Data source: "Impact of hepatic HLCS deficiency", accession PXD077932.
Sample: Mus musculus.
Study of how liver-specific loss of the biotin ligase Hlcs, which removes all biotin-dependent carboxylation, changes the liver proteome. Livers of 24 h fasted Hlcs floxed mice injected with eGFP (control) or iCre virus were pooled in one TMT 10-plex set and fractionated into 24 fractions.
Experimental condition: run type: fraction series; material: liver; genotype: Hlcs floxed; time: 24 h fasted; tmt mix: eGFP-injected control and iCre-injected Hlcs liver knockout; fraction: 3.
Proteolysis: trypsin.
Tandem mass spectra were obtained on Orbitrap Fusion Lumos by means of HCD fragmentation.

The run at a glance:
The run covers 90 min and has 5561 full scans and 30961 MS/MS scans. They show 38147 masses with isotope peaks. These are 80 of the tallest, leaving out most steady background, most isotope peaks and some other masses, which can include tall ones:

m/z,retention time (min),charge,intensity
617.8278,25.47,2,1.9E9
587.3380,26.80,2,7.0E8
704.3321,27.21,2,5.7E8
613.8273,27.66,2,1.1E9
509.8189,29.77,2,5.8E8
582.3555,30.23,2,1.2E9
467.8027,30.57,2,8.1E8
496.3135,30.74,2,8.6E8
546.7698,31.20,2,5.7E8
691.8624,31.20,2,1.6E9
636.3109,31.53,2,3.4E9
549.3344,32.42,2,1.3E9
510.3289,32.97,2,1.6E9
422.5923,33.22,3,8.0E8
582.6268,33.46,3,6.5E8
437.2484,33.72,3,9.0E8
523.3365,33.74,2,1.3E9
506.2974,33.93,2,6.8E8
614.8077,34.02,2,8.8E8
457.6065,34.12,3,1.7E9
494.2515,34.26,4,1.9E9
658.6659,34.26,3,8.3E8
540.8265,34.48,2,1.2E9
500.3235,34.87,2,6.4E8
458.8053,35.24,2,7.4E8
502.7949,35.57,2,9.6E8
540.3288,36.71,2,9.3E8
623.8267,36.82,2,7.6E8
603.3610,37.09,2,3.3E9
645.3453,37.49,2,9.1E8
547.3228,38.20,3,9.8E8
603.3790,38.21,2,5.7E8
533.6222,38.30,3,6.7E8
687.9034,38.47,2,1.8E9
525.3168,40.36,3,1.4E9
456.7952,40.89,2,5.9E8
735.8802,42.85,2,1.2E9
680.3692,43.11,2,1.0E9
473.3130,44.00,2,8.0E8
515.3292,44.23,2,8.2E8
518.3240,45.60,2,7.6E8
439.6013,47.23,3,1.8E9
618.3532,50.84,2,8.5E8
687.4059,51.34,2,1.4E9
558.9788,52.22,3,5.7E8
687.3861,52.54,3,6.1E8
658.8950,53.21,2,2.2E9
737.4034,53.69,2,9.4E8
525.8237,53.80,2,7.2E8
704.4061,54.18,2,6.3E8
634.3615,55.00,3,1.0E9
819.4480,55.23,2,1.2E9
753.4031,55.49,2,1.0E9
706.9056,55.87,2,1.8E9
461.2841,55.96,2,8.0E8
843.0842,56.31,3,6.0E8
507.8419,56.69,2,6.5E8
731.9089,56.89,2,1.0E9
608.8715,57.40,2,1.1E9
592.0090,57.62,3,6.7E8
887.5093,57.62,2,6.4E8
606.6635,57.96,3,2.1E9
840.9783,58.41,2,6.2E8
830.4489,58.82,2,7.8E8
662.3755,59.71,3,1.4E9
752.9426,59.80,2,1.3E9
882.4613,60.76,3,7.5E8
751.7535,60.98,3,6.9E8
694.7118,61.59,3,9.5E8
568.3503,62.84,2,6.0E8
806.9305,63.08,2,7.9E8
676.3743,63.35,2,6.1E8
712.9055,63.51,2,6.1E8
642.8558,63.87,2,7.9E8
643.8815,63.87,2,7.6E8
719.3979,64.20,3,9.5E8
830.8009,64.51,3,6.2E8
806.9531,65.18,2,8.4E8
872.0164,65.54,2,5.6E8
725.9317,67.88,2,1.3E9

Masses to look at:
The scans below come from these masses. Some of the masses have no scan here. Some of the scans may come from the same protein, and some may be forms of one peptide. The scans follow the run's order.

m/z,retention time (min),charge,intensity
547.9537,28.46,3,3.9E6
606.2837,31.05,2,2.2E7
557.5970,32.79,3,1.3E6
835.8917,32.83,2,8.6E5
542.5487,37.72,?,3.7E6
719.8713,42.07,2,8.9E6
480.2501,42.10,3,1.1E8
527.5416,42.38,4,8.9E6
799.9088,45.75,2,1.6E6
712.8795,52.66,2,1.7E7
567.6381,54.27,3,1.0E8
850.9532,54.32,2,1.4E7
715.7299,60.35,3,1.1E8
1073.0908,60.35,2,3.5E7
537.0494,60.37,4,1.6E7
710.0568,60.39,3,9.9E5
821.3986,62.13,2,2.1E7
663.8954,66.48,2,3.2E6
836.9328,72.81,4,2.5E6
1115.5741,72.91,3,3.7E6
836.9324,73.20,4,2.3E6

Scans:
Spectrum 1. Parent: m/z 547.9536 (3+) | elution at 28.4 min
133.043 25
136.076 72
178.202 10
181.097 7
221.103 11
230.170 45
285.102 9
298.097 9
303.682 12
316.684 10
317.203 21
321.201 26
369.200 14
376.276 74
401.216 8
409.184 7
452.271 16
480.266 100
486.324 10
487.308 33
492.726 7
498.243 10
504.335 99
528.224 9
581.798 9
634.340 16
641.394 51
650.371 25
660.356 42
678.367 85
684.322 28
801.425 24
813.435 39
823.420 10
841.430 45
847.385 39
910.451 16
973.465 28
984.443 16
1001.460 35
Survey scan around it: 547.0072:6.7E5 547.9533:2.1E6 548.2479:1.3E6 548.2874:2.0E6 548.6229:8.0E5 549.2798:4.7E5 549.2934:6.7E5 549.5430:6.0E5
Likeliest peptide: [TMT6plex]-SYPTYC[Carbamidomethyl]HQK[TMT6plex]
Confidence: 99%
From: Complement factor I (Cfi, Q61129)
Matched peaks: {"immonium C(cam)": 133.043, "immonium Y": 136.076, "cleaved tag": 230.170, "int(C[Carbamidomethyl]H)": 298.097, "b1+": 317.203, "y3++": 321.201, "y1+": 376.276, "y4++": 401.216, "a2+": 452.271, "b2+": 480.266, "y2-H2O+": 486.324, "y2-NH3+": 487.308, "y2+": 504.335, "y7++": 581.798, "y3+": 641.394, "a4+": 650.371, "b4-H2O+": 660.356, "b4+": 678.367, "y4+": 801.425, "a5+": 813.435, "b5-H2O+": 823.420, "b5+": 841.430, "a6+": 973.465, "b6+": 1001.460}

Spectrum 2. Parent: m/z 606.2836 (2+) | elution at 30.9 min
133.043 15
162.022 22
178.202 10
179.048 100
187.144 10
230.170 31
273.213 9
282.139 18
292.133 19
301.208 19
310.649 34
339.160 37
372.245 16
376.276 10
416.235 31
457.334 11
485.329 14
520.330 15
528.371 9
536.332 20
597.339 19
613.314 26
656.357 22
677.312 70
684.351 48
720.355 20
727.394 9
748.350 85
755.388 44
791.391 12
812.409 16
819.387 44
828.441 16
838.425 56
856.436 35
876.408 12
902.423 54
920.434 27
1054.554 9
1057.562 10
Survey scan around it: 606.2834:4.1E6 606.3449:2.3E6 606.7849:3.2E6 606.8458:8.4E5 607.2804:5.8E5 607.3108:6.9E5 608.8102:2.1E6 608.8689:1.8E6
Likeliest peptide: [TMT6plex]-ADM[Oxidation]GGAATIC[Carbamidomethyl]
Confidence: 99%
From: Cytosol aminopeptidase (Lap3, Q9CPY7)
Matched peaks: {"immonium C(cam)": 133.043, "y1+": 179.048, "cleaved tag": 230.170, "a1+": 273.213, "y2+": 292.133, "b1+": 301.208, "b2+": 416.235, "b5-CH4SO+": 613.314, "b5+": 677.312, "b6-CH4SO+": 684.351, "a6+": 720.355, "b6+": 748.350, "b7-CH4SO+": 755.388, "a7+": 791.391, "b7+": 819.387, "b8-CH4SO+": 856.436, "b8-H2O+": 902.423, "b8+": 920.434}

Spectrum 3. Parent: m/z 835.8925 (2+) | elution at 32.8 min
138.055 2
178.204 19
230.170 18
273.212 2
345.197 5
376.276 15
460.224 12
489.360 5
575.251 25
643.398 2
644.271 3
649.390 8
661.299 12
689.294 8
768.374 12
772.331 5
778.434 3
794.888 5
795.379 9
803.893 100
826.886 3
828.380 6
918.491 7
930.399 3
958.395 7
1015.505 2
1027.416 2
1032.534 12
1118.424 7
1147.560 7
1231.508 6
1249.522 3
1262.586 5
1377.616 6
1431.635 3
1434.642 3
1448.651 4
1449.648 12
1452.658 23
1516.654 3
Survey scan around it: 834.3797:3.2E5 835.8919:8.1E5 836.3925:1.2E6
Likeliest peptide: [TMT6plex]-DDDNM[Oxidation]GEC[Carbamidomethyl]LK[TMT6plex]
Confidence: 99%
From: Immunity-related GTPase family M protein 1 (Irgm1, Q60766)
Matched peaks: {"cleaved tag": 230.170, "b1+": 345.197, "y1+": 376.276, "b2+": 460.224, "y2+": 489.360, "b3+": 575.251, "y3+": 649.390, "a4+": 661.299, "b4+": 689.294, "b5-CH4SO+": 772.331, "y4+": 778.434, "precursor-CH4SO++": 803.893, "precursor-H2O++": 826.886, "y6-CH4SO+": 918.491, "b7-CH4SO+": 958.395, "y7-CH4SO+": 1032.534, "b8-CH4SO+": 1118.424, "y8-CH4SO+": 1147.560, "b9-CH4SO+": 1231.508, "y9-CH4SO+": 1262.586}

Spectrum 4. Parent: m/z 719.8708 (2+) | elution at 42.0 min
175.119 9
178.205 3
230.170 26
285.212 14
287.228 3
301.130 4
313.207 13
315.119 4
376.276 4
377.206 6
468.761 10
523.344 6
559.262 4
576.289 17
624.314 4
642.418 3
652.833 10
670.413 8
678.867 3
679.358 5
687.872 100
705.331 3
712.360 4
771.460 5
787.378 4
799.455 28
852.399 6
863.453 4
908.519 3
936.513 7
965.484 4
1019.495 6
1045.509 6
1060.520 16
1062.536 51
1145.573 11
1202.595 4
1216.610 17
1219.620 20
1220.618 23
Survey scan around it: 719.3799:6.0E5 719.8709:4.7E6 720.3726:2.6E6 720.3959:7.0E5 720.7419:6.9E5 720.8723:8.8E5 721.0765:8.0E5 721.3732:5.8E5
Likeliest peptide: [TMT6plex]-M[Oxidation]PLFEHYTR
Confidence: 99%
From: Cytosol aminopeptidase (Lap3, Q9CPY7)
Matched peaks: {"y1+": 175.119, "cleaved tag": 230.170, "b1+": 377.206, "b3-CH4SO+": 523.344, "y4-NH3+": 559.262, "y4+": 576.289, "int(PLFEH)": 624.314, "b4-CH4SO+": 670.413, "precursor-CH4SO++": 687.872, "y5+": 705.331, "int(PLFEHY)": 787.378, "b5-CH4SO+": 799.455, "y6+": 852.399, "b5+": 863.453, "b6-CH4SO+": 936.513, "y7+": 965.484, "y8-NH3+": 1045.509, "y8+": 1062.536, "b7-H2O+": 1145.573}

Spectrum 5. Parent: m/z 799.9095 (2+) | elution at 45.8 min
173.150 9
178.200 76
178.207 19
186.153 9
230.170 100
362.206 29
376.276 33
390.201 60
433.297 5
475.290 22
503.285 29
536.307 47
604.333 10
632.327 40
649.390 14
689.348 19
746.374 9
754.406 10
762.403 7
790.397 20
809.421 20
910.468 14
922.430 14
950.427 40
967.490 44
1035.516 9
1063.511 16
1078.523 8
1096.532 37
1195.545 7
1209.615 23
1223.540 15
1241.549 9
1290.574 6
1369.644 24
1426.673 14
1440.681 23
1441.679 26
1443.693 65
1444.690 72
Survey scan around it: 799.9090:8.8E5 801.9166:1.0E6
Likeliest peptide: [TMT6plex]-C[Carbamidomethyl]IEGTC[Carbamidomethyl]IC[Carbamidomethyl]K[TMT6plex]
Confidence: 99%
From: Complement factor I (Cfi, Q61129)
Matched peaks: {"cleaved tag": 230.170, "a1+": 362.206, "y1+": 376.276, "b1+": 390.201, "a2+": 475.290, "b2+": 503.285, "y2+": 536.307, "a3+": 604.333, "b3+": 632.327, "y3+": 649.390, "b4+": 689.348, "a5+": 762.403, "b5+": 790.397, "y4+": 809.421, "y5+": 910.468, "a6+": 922.430, "b6+": 950.427, "y6+": 967.490, "a7+": 1035.516, "b7+": 1063.511, "y7-H2O+": 1078.523, "y7+": 1096.532, "a8+": 1195.545, "y8+": 1209.615, "b8+": 1223.540}

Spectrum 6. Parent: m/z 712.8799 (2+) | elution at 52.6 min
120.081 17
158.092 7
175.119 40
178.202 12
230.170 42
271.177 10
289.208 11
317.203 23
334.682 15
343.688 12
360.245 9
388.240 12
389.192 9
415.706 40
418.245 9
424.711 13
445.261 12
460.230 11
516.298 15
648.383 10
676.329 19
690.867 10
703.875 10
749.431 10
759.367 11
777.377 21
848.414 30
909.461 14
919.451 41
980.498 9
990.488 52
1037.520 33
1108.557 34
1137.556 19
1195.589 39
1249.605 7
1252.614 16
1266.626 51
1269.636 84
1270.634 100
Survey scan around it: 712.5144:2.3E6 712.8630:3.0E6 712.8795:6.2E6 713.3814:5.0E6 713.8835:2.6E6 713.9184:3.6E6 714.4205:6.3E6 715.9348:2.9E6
Likeliest peptide: [TMT6plex]-SAGAC[Carbamidomethyl]TAAAFLR
Confidence: 99%
From: Cytosol aminopeptidase (Lap3, Q9CPY7)
Matched peaks: {"immonium F": 120.081, "y1-NH3+": 158.092, "y1+": 175.119, "cleaved tag": 230.170, "y2-NH3+": 271.177, "a1+": 289.208, "b1+": 317.203, "a2+": 360.245, "b2+": 388.240, "y3-NH3+": 418.245, "b3+": 445.261, "b4+": 516.298, "y6+": 648.383, "b5+": 676.329, "precursor-H2O++": 703.875, "y7+": 749.431, "b6-H2O+": 759.367, "b6+": 777.377, "b7+": 848.414, "y8+": 909.461, "b8+": 919.451, "y9+": 980.498, "b9+": 990.488, "y10+": 1037.520, "y11+": 1108.557, "b10+": 1137.556}

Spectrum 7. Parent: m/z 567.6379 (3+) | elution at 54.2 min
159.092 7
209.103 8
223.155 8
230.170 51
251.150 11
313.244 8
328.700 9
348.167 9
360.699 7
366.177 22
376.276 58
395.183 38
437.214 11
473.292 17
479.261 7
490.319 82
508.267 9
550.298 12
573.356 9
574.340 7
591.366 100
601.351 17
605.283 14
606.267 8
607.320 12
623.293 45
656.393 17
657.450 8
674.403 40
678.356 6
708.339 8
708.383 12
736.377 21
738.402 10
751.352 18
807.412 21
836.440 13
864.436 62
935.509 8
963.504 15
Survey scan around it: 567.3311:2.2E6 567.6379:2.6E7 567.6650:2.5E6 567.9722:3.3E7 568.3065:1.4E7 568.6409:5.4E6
Likeliest peptide: WAHLDIAGVM[Oxidation]TNK[TMT6plex]
Confidence: 99%
From: Cytosol aminopeptidase (Lap3, Q9CPY7)
Matched peaks: {"immonium W": 159.092, "int(AH)": 209.103, "int(HL-CO)": 223.155, "cleaved tag": 230.170, "int(HL)": 251.150, "y4-H2O++": 360.699, "int(HLD)": 366.177, "y1+": 376.276, "b3+": 395.183, "int(AHLD)": 437.214, "y2-NH3+": 473.292, "int(HLDI)": 479.261, "y2+": 490.319, "b4+": 508.267, "y3-H2O+": 573.356, "y3-NH3+": 574.340, "y3+": 591.366, "b5-H2O+": 605.283, "b5+": 623.293, "y4-CH4SO+": 674.403, "a6+": 708.383, "b6+": 736.377, "y4+": 738.402, "b7+": 807.412, "a8+": 836.440, "b8+": 864.436, "a9+": 935.509, "b9+": 963.504}

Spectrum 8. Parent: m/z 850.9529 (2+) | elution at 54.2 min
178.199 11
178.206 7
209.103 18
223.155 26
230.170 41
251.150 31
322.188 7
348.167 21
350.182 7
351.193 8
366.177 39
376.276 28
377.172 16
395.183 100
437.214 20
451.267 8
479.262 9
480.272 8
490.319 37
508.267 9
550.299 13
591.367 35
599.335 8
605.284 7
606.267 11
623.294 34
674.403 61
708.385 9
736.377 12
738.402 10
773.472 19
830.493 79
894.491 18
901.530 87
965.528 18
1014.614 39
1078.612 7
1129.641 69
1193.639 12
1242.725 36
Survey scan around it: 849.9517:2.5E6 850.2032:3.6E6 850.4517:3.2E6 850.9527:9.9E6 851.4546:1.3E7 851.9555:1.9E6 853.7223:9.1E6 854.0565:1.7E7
The same neutral mass as scan 7, at another charge and at about the same time. Recurring here: that scan's b3+, b4+, b5+, b6+, y1+, y2+, y3+ and y4+.
Likeliest peptide: WAHLDIAGVM[Oxidation]TNK[TMT6plex]
Confidence: 99%
From: Cytosol aminopeptidase (Lap3, Q9CPY7)
Matched peaks: {"cleaved tag": 230.170, "int(AHL)": 322.188, "int(HLD)": 366.177, "y1+": 376.276, "b3-H2O+": 377.172, "b3+": 395.183, "int(AHLD)": 437.214, "int(HLDI)": 479.262, "a4+": 480.272, "y2+": 490.319, "b4+": 508.267, "y3+": 591.367, "b5-H2O+": 605.284, "b5+": 623.294, "y4-CH4SO+": 674.403, "a6+": 708.385, "b6+": 736.377, "y4+": 738.402, "y5-CH4SO+": 773.472, "y6-CH4SO+": 830.493, "y6+": 894.491, "y7-CH4SO+": 901.530, "y7+": 965.528, "y8-CH4SO+": 1014.614, "y8+": 1078.612, "y9-CH4SO+": 1129.641, "y9+": 1193.639, "y10-CH4SO+": 1242.725}

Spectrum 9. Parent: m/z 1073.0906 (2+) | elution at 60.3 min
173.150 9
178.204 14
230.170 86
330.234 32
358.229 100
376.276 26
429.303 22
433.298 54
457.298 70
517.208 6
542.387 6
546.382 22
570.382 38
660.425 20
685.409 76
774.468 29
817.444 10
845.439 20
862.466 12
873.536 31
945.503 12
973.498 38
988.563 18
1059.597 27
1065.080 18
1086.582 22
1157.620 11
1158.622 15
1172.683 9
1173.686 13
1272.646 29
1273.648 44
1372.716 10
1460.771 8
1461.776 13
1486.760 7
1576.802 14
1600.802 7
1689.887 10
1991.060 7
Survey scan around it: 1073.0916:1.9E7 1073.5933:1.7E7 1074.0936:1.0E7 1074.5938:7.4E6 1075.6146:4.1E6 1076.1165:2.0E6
Likeliest peptide: [TMT6plex]-QVIDC[Carbamidomethyl]QLADVNNLGK[TMT6plex]
Confidence: 99%
From: Cytosol aminopeptidase (Lap3, Q9CPY7)
Matched peaks: {"cleaved tag": 230.170, "a1+": 330.234, "b1+": 358.229, "y1+": 376.276, "a2+": 429.303, "y2+": 433.298, "b2+": 457.298, "int(IDC[Carbamidomethyl]Q)": 517.208, "a3+": 542.387, "y3+": 546.382, "b3+": 570.382, "y4+": 660.425, "b4+": 685.409, "y5+": 774.468, "a5+": 817.444, "b5+": 845.439, "y6+": 873.536, "a6+": 945.503, "b6+": 973.498, "y7+": 988.563, "y8+": 1059.597, "b7+": 1086.582, "b8+": 1157.620, "b8+ isotope": 1158.622, "y9+": 1172.683, "b9+": 1272.646, "b9+ isotope": 1273.648, "y11+": 1460.771, "y11+ isotope": 1461.776}

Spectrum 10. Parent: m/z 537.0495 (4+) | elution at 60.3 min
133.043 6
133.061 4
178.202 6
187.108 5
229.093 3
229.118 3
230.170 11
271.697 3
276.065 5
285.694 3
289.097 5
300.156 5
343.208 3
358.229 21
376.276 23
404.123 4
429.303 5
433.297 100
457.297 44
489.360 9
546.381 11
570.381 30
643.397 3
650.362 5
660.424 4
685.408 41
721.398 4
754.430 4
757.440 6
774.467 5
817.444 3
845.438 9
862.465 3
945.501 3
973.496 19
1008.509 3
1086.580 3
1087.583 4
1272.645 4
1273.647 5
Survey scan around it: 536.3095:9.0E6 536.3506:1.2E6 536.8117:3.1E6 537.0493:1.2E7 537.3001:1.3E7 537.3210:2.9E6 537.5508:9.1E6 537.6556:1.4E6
Same neutral mass as scan 9, in a different charge state and at about the same time. Shared peaks include scan 9's b6+, b7+, b9+, y1+, y2+, y3+, y4+ and y5+.
Likeliest peptide: [TMT6plex]-QVIDC[Carbamidomethyl]QLADVNNLGK[TMT6plex]
Confidence: 99%
From: Cytosol aminopeptidase (Lap3, Q9CPY7)
Matched peaks: {"immonium C(cam)": 133.043, "int(NN)": 229.093, "int(ID)": 229.118, "cleaved tag": 230.170, "int(DC[Carbamidomethyl])": 276.065, "int(C[Carbamidomethyl]Q)": 289.097, "int(LAD)": 300.156, "b1+": 358.229, "y1+": 376.276, "int(DC[Carbamidomethyl]Q)": 404.123, "a2+": 429.303, "y2+": 433.297, "b2+": 457.297, "y3+": 546.381, "b3+": 570.381, "y4-NH3+": 643.397, "y4+": 660.424, "b4+": 685.408, "y5-NH3+": 757.440, "y5+": 774.467, "a5+": 817.444, "b5+": 845.438, "a6+": 945.501, "b6+": 973.496, "b7+": 1086.580, "b7+ isotope": 1087.583, "b9+": 1272.645, "b9+ isotope": 1273.647}

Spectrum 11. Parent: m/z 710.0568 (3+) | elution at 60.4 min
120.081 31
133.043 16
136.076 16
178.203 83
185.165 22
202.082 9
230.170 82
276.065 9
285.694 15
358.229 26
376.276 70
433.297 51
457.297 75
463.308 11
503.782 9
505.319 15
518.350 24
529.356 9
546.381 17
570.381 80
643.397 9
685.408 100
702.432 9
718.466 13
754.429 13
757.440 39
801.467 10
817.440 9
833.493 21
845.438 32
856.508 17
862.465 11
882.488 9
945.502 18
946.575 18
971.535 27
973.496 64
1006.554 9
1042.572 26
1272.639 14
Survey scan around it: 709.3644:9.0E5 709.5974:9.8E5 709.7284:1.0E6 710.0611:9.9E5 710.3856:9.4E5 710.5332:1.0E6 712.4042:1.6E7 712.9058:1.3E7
Relative to scan 9, the neutral mass is about 17.02 Da lighter. Shared peaks include that scan's b3+, b4+, b5+, b6+, b9+, y1+, y2+ and y3+. Moved by the same mass: that scan's y4+ to 643.397, y5+ to 757.440, y6+ to 856.508, y7+ to 971.535, y8+ to 1042.572.
Likeliest peptide: [TMT6plex]-QVIDC[Carbamidomethyl]QLADVNN[Ammonia-loss]LGK[TMT6plex]
Confidence: 55%
Alternative assignments: [TMT6plex]-QVIDC[Carbamidomethyl]QLADVN[Ammonia-loss]NLGK[TMT6plex] (confidence 20%); something unlisted (confidence 25%)
Positional isomers that this scan does not fully resolve.
From: Cytosol aminopeptidase (Lap3, Q9CPY7), if the peptide is right
Matched peaks (top candidate): {"immonium C(cam)": 133.043, "cleaved tag": 230.170, "int(DC[Carbamidomethyl])": 276.065, "b1+": 358.229, "y1+": 376.276, "y2+": 433.297, "b2+": 457.297, "y3-NH3+": 529.356, "y3+": 546.381, "b3+": 570.381, "y4+": 643.397, "b4+": 685.408, "y5+": 757.440, "a5+": 817.440, "b5+": 845.438, "y6+": 856.508, "a6+": 945.502, "y7+": 971.535, "b6+": 973.496, "y8+": 1042.572, "b9+": 1272.639}

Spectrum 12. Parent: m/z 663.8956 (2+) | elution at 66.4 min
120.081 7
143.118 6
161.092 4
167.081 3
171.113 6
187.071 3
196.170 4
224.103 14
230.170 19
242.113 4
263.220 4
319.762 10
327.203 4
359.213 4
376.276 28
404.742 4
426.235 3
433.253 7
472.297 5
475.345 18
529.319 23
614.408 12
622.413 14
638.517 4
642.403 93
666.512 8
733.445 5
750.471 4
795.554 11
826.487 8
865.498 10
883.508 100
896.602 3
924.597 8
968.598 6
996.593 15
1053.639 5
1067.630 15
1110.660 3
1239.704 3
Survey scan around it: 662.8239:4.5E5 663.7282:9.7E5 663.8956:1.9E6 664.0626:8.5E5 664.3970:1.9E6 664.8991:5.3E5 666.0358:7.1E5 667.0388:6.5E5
Likeliest peptide: [TMT6plex]-ELGLPSGIAVAA
Confidence: 99%
From: FGGY carbohydrate kinase domain-containing protein (Fggy, A2AJL3)
Matched peaks: {"int(LG-CO)": 143.118, "y2+": 161.092, "int(LG)": 171.113, "int(PSG-H2O)": 224.103, "cleaved tag": 230.170, "int(PSG)": 242.113, "b1+": 359.213, "int(PSGIA)": 426.235, "b2+": 472.297, "b3+": 529.319, "a4+": 614.408, "b4+": 642.403, "b6+": 826.487, "b7-H2O+": 865.498, "b7+": 883.508, "a8+": 968.598, "b8+": 996.593, "b9+": 1067.630}

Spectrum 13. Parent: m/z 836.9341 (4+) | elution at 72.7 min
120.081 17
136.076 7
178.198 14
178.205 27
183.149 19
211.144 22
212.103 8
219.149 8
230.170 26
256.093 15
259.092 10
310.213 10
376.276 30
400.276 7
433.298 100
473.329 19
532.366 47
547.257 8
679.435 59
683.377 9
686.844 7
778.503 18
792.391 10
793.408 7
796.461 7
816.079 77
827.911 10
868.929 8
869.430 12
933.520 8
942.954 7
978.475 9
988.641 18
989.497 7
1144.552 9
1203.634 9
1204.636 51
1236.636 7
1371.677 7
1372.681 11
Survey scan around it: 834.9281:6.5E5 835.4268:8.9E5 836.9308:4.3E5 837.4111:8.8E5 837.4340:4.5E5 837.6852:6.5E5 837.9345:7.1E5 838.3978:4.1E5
Likeliest peptide: GSEEPPVFLEIHYMGSPNATEAPLVFVGK[TMT6plex]
Confidence: 60%
Alternative assignments: something unlisted (confidence 40%)
From: Cytosol aminopeptidase (Lap3, Q9CPY7), if the peptide is right
Matched peaks: {"immonium F": 120.081, "immonium Y": 136.076, "int(PL-CO)": 183.149, "int(PL)": 211.144, "int(PN)": 212.103, "cleaved tag": 230.170, "b3-H2O+": 256.093, "int(EE)": 259.092, "int(PLV)": 310.213, "y1+": 376.276, "y2+": 433.298, "y3+": 532.366, "y4+": 679.435, "int(PPVFLE)": 683.377, "y5+": 778.503, "y7+": 988.641}

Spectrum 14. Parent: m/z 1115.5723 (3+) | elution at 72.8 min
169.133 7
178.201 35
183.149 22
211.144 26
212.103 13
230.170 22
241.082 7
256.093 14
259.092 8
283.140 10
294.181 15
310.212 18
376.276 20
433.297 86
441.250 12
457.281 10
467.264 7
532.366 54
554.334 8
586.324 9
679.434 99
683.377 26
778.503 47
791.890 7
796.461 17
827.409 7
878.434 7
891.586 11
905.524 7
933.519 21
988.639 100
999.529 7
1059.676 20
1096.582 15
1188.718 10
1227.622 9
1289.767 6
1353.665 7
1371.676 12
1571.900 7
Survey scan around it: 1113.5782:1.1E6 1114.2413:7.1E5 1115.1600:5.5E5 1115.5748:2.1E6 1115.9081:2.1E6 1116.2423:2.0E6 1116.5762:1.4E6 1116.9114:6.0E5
Likeliest peptide: GSEEPPVFLEIHYMGSPNATEAPLVFVGK[TMT6plex]
Confidence: 90%
From: Cytosol aminopeptidase (Lap3, Q9CPY7)
Matched peaks: {"int(PL-CO)": 183.149, "int(PL)": 211.144, "int(PN)": 212.103, "cleaved tag": 230.170, "int(EE-H2O)": 241.082, "b3-H2O+": 256.093, "int(EE)": 259.092, "int(PNA)": 283.140, "int(PPV)": 294.181, "int(PLV)": 310.212, "y1+": 376.276, "y2+": 433.297, "int(PPVF)": 441.250, "int(PVFL)": 457.281, "y3+": 532.366, "int(PPVFL)": 554.334, "int(PVFLE)": 586.324, "y4+": 679.434, "int(PPVFLE)": 683.377, "y5+": 778.503, "y6+": 891.586, "y7+": 988.639, "y8+": 1059.676, "y9+": 1188.718, "y10+": 1289.767, "y13+": 1571.900}

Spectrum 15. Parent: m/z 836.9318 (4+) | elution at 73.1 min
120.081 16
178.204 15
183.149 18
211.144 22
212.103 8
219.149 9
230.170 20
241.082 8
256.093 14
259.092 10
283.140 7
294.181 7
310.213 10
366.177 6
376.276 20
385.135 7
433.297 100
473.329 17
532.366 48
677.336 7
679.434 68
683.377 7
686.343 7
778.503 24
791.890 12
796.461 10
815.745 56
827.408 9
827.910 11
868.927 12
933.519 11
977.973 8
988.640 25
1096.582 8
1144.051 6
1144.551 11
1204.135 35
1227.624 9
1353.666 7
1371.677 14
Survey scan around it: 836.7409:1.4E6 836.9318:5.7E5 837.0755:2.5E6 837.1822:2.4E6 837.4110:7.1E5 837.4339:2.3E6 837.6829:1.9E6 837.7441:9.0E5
The same neutral mass as scan 14, in a different charge state and at about the same time. Recurring here: that scan's y1+, y2+, y3+, y4+, y5+ and y7+.
Likeliest peptide: GSEEPPVFLEIHYMGSPNATEAPLVFVGK[TMT6plex]
Confidence: 90%
From: Cytosol aminopeptidase (Lap3, Q9CPY7)
Matched peaks: {"immonium F": 120.081, "int(PL-CO)": 183.149, "int(PL)": 211.144, "int(PN)": 212.103, "cleaved tag": 230.170, "int(EE-H2O)": 241.082, "b3-H2O+": 256.093, "int(EE)": 259.092, "int(PNA)": 283.140, "int(PPV)": 294.181, "int(PLV)": 310.213, "y1+": 376.276, "b4-H2O+": 385.135, "y2+": 433.297, "y3+": 532.366, "y4+": 679.434, "int(PPVFLE)": 683.377, "y5+": 778.503, "y7+": 988.640}

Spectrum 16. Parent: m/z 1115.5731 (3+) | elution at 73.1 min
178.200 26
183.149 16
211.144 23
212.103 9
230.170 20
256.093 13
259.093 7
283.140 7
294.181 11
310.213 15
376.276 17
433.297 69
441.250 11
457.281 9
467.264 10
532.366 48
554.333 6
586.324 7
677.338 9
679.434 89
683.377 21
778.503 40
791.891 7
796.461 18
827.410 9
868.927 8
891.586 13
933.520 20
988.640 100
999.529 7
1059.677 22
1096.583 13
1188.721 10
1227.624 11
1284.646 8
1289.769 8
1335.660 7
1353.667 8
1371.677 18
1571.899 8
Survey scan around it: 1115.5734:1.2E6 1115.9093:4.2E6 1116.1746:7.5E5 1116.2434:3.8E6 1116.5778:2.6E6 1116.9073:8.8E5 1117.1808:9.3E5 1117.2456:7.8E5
The same neutral mass as scan 15, at another charge and at about the same time. Recurring here: that scan's y1+, y2+, y3+, y4+, y5+ and y7+.
Likeliest peptide: GSEEPPVFLEIHYMGSPNATEAPLVFVGK[TMT6plex]
Confidence: 90%
From: Cytosol aminopeptidase (Lap3, Q9CPY7)
Matched peaks: {"int(PL-CO)": 183.149, "int(PL)": 211.144, "int(PN)": 212.103, "cleaved tag": 230.170, "b3-H2O+": 256.093, "int(EE)": 259.093, "int(PNA)": 283.140, "int(PPV)": 294.181, "int(PLV)": 310.213, "y1+": 376.276, "y2+": 433.297, "int(PPVF)": 441.250, "int(PVFL)": 457.281, "y3+": 532.366, "int(PPVFL)": 554.333, "int(PVFLE)": 586.324, "y4+": 679.434, "int(PPVFLE)": 683.377, "y5+": 778.503, "y6+": 891.586, "y7+": 988.640, "y8+": 1059.677, "y9+": 1188.721, "y10+": 1289.769, "b12+": 1335.660, "y13+": 1571.899}

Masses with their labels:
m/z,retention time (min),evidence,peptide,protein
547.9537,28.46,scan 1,[TMT6plex]-SYPTYC[Carbamidomethyl]HQK[TMT6plex],Cfi
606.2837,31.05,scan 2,[TMT6plex]-ADM[Oxidation]GGAATIC[Carbamidomethyl],Lap3
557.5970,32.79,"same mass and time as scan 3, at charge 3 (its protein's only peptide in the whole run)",[TMT6plex]-DDDNM[Oxidation]GEC[Carbamidomethyl]LK[TMT6plex],Irgm1 (rests on one peptide)
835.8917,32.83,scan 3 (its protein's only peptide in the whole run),[TMT6plex]-DDDNM[Oxidation]GEC[Carbamidomethyl]LK[TMT6plex],Irgm1 (rests on one peptide)
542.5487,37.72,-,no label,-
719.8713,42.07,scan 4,[TMT6plex]-M[Oxidation]PLFEHYTR,Lap3
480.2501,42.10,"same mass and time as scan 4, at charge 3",[TMT6plex]-M[Oxidation]PLFEHYTR,Lap3
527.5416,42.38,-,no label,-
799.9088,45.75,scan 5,[TMT6plex]-C[Carbamidomethyl]IEGTC[Carbamidomethyl]IC[Carbamidomethyl]K[TMT6plex],Cfi
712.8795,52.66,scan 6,[TMT6plex]-SAGAC[Carbamidomethyl]TAAAFLR,Lap3
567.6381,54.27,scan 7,WAHLDIAGVM[Oxidation]TNK[TMT6plex],Lap3
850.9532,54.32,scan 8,WAHLDIAGVM[Oxidation]TNK[TMT6plex],Lap3
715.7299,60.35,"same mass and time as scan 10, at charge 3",[TMT6plex]-QVIDC[Carbamidomethyl]QLADVNNLGK[TMT6plex],Lap3
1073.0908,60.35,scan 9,[TMT6plex]-QVIDC[Carbamidomethyl]QLADVNNLGK[TMT6plex],Lap3
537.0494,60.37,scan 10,[TMT6plex]-QVIDC[Carbamidomethyl]QLADVNNLGK[TMT6plex],Lap3
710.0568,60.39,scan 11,[TMT6plex]-QVIDC[Carbamidomethyl]QLADVNN[Ammonia-loss]LGK[TMT6plex] (uncertain),"Lap3, if the peptide is right"
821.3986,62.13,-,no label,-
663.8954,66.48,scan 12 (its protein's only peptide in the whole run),[TMT6plex]-ELGLPSGIAVAA,Fggy (rests on one peptide)
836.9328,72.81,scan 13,GSEEPPVFLEIHYMGSPNATEAPLVFVGK[TMT6plex] (uncertain),"Lap3, if the peptide is right"
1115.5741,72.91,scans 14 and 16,GSEEPPVFLEIHYMGSPNATEAPLVFVGK[TMT6plex],Lap3
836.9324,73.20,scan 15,GSEEPPVFLEIHYMGSPNATEAPLVFVGK[TMT6plex],Lap3

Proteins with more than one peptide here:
- Scans 1 and 5: 2 peptides of Complement factor I (Cfi, Q61129). These scans cover residues 57-65 and 84-92 of its 603 residues.
- Scans 2, 4, 6, 7, 8, 9, 10, 14, 15 and 16: 6 peptides of Cytosol aminopeptidase (Lap3, Q9CPY7). These scans cover residues 254-282, 304-313, 432-455, 458-469 and 477-489 of its 519 residues. Scans 11 and 13 may belong here too.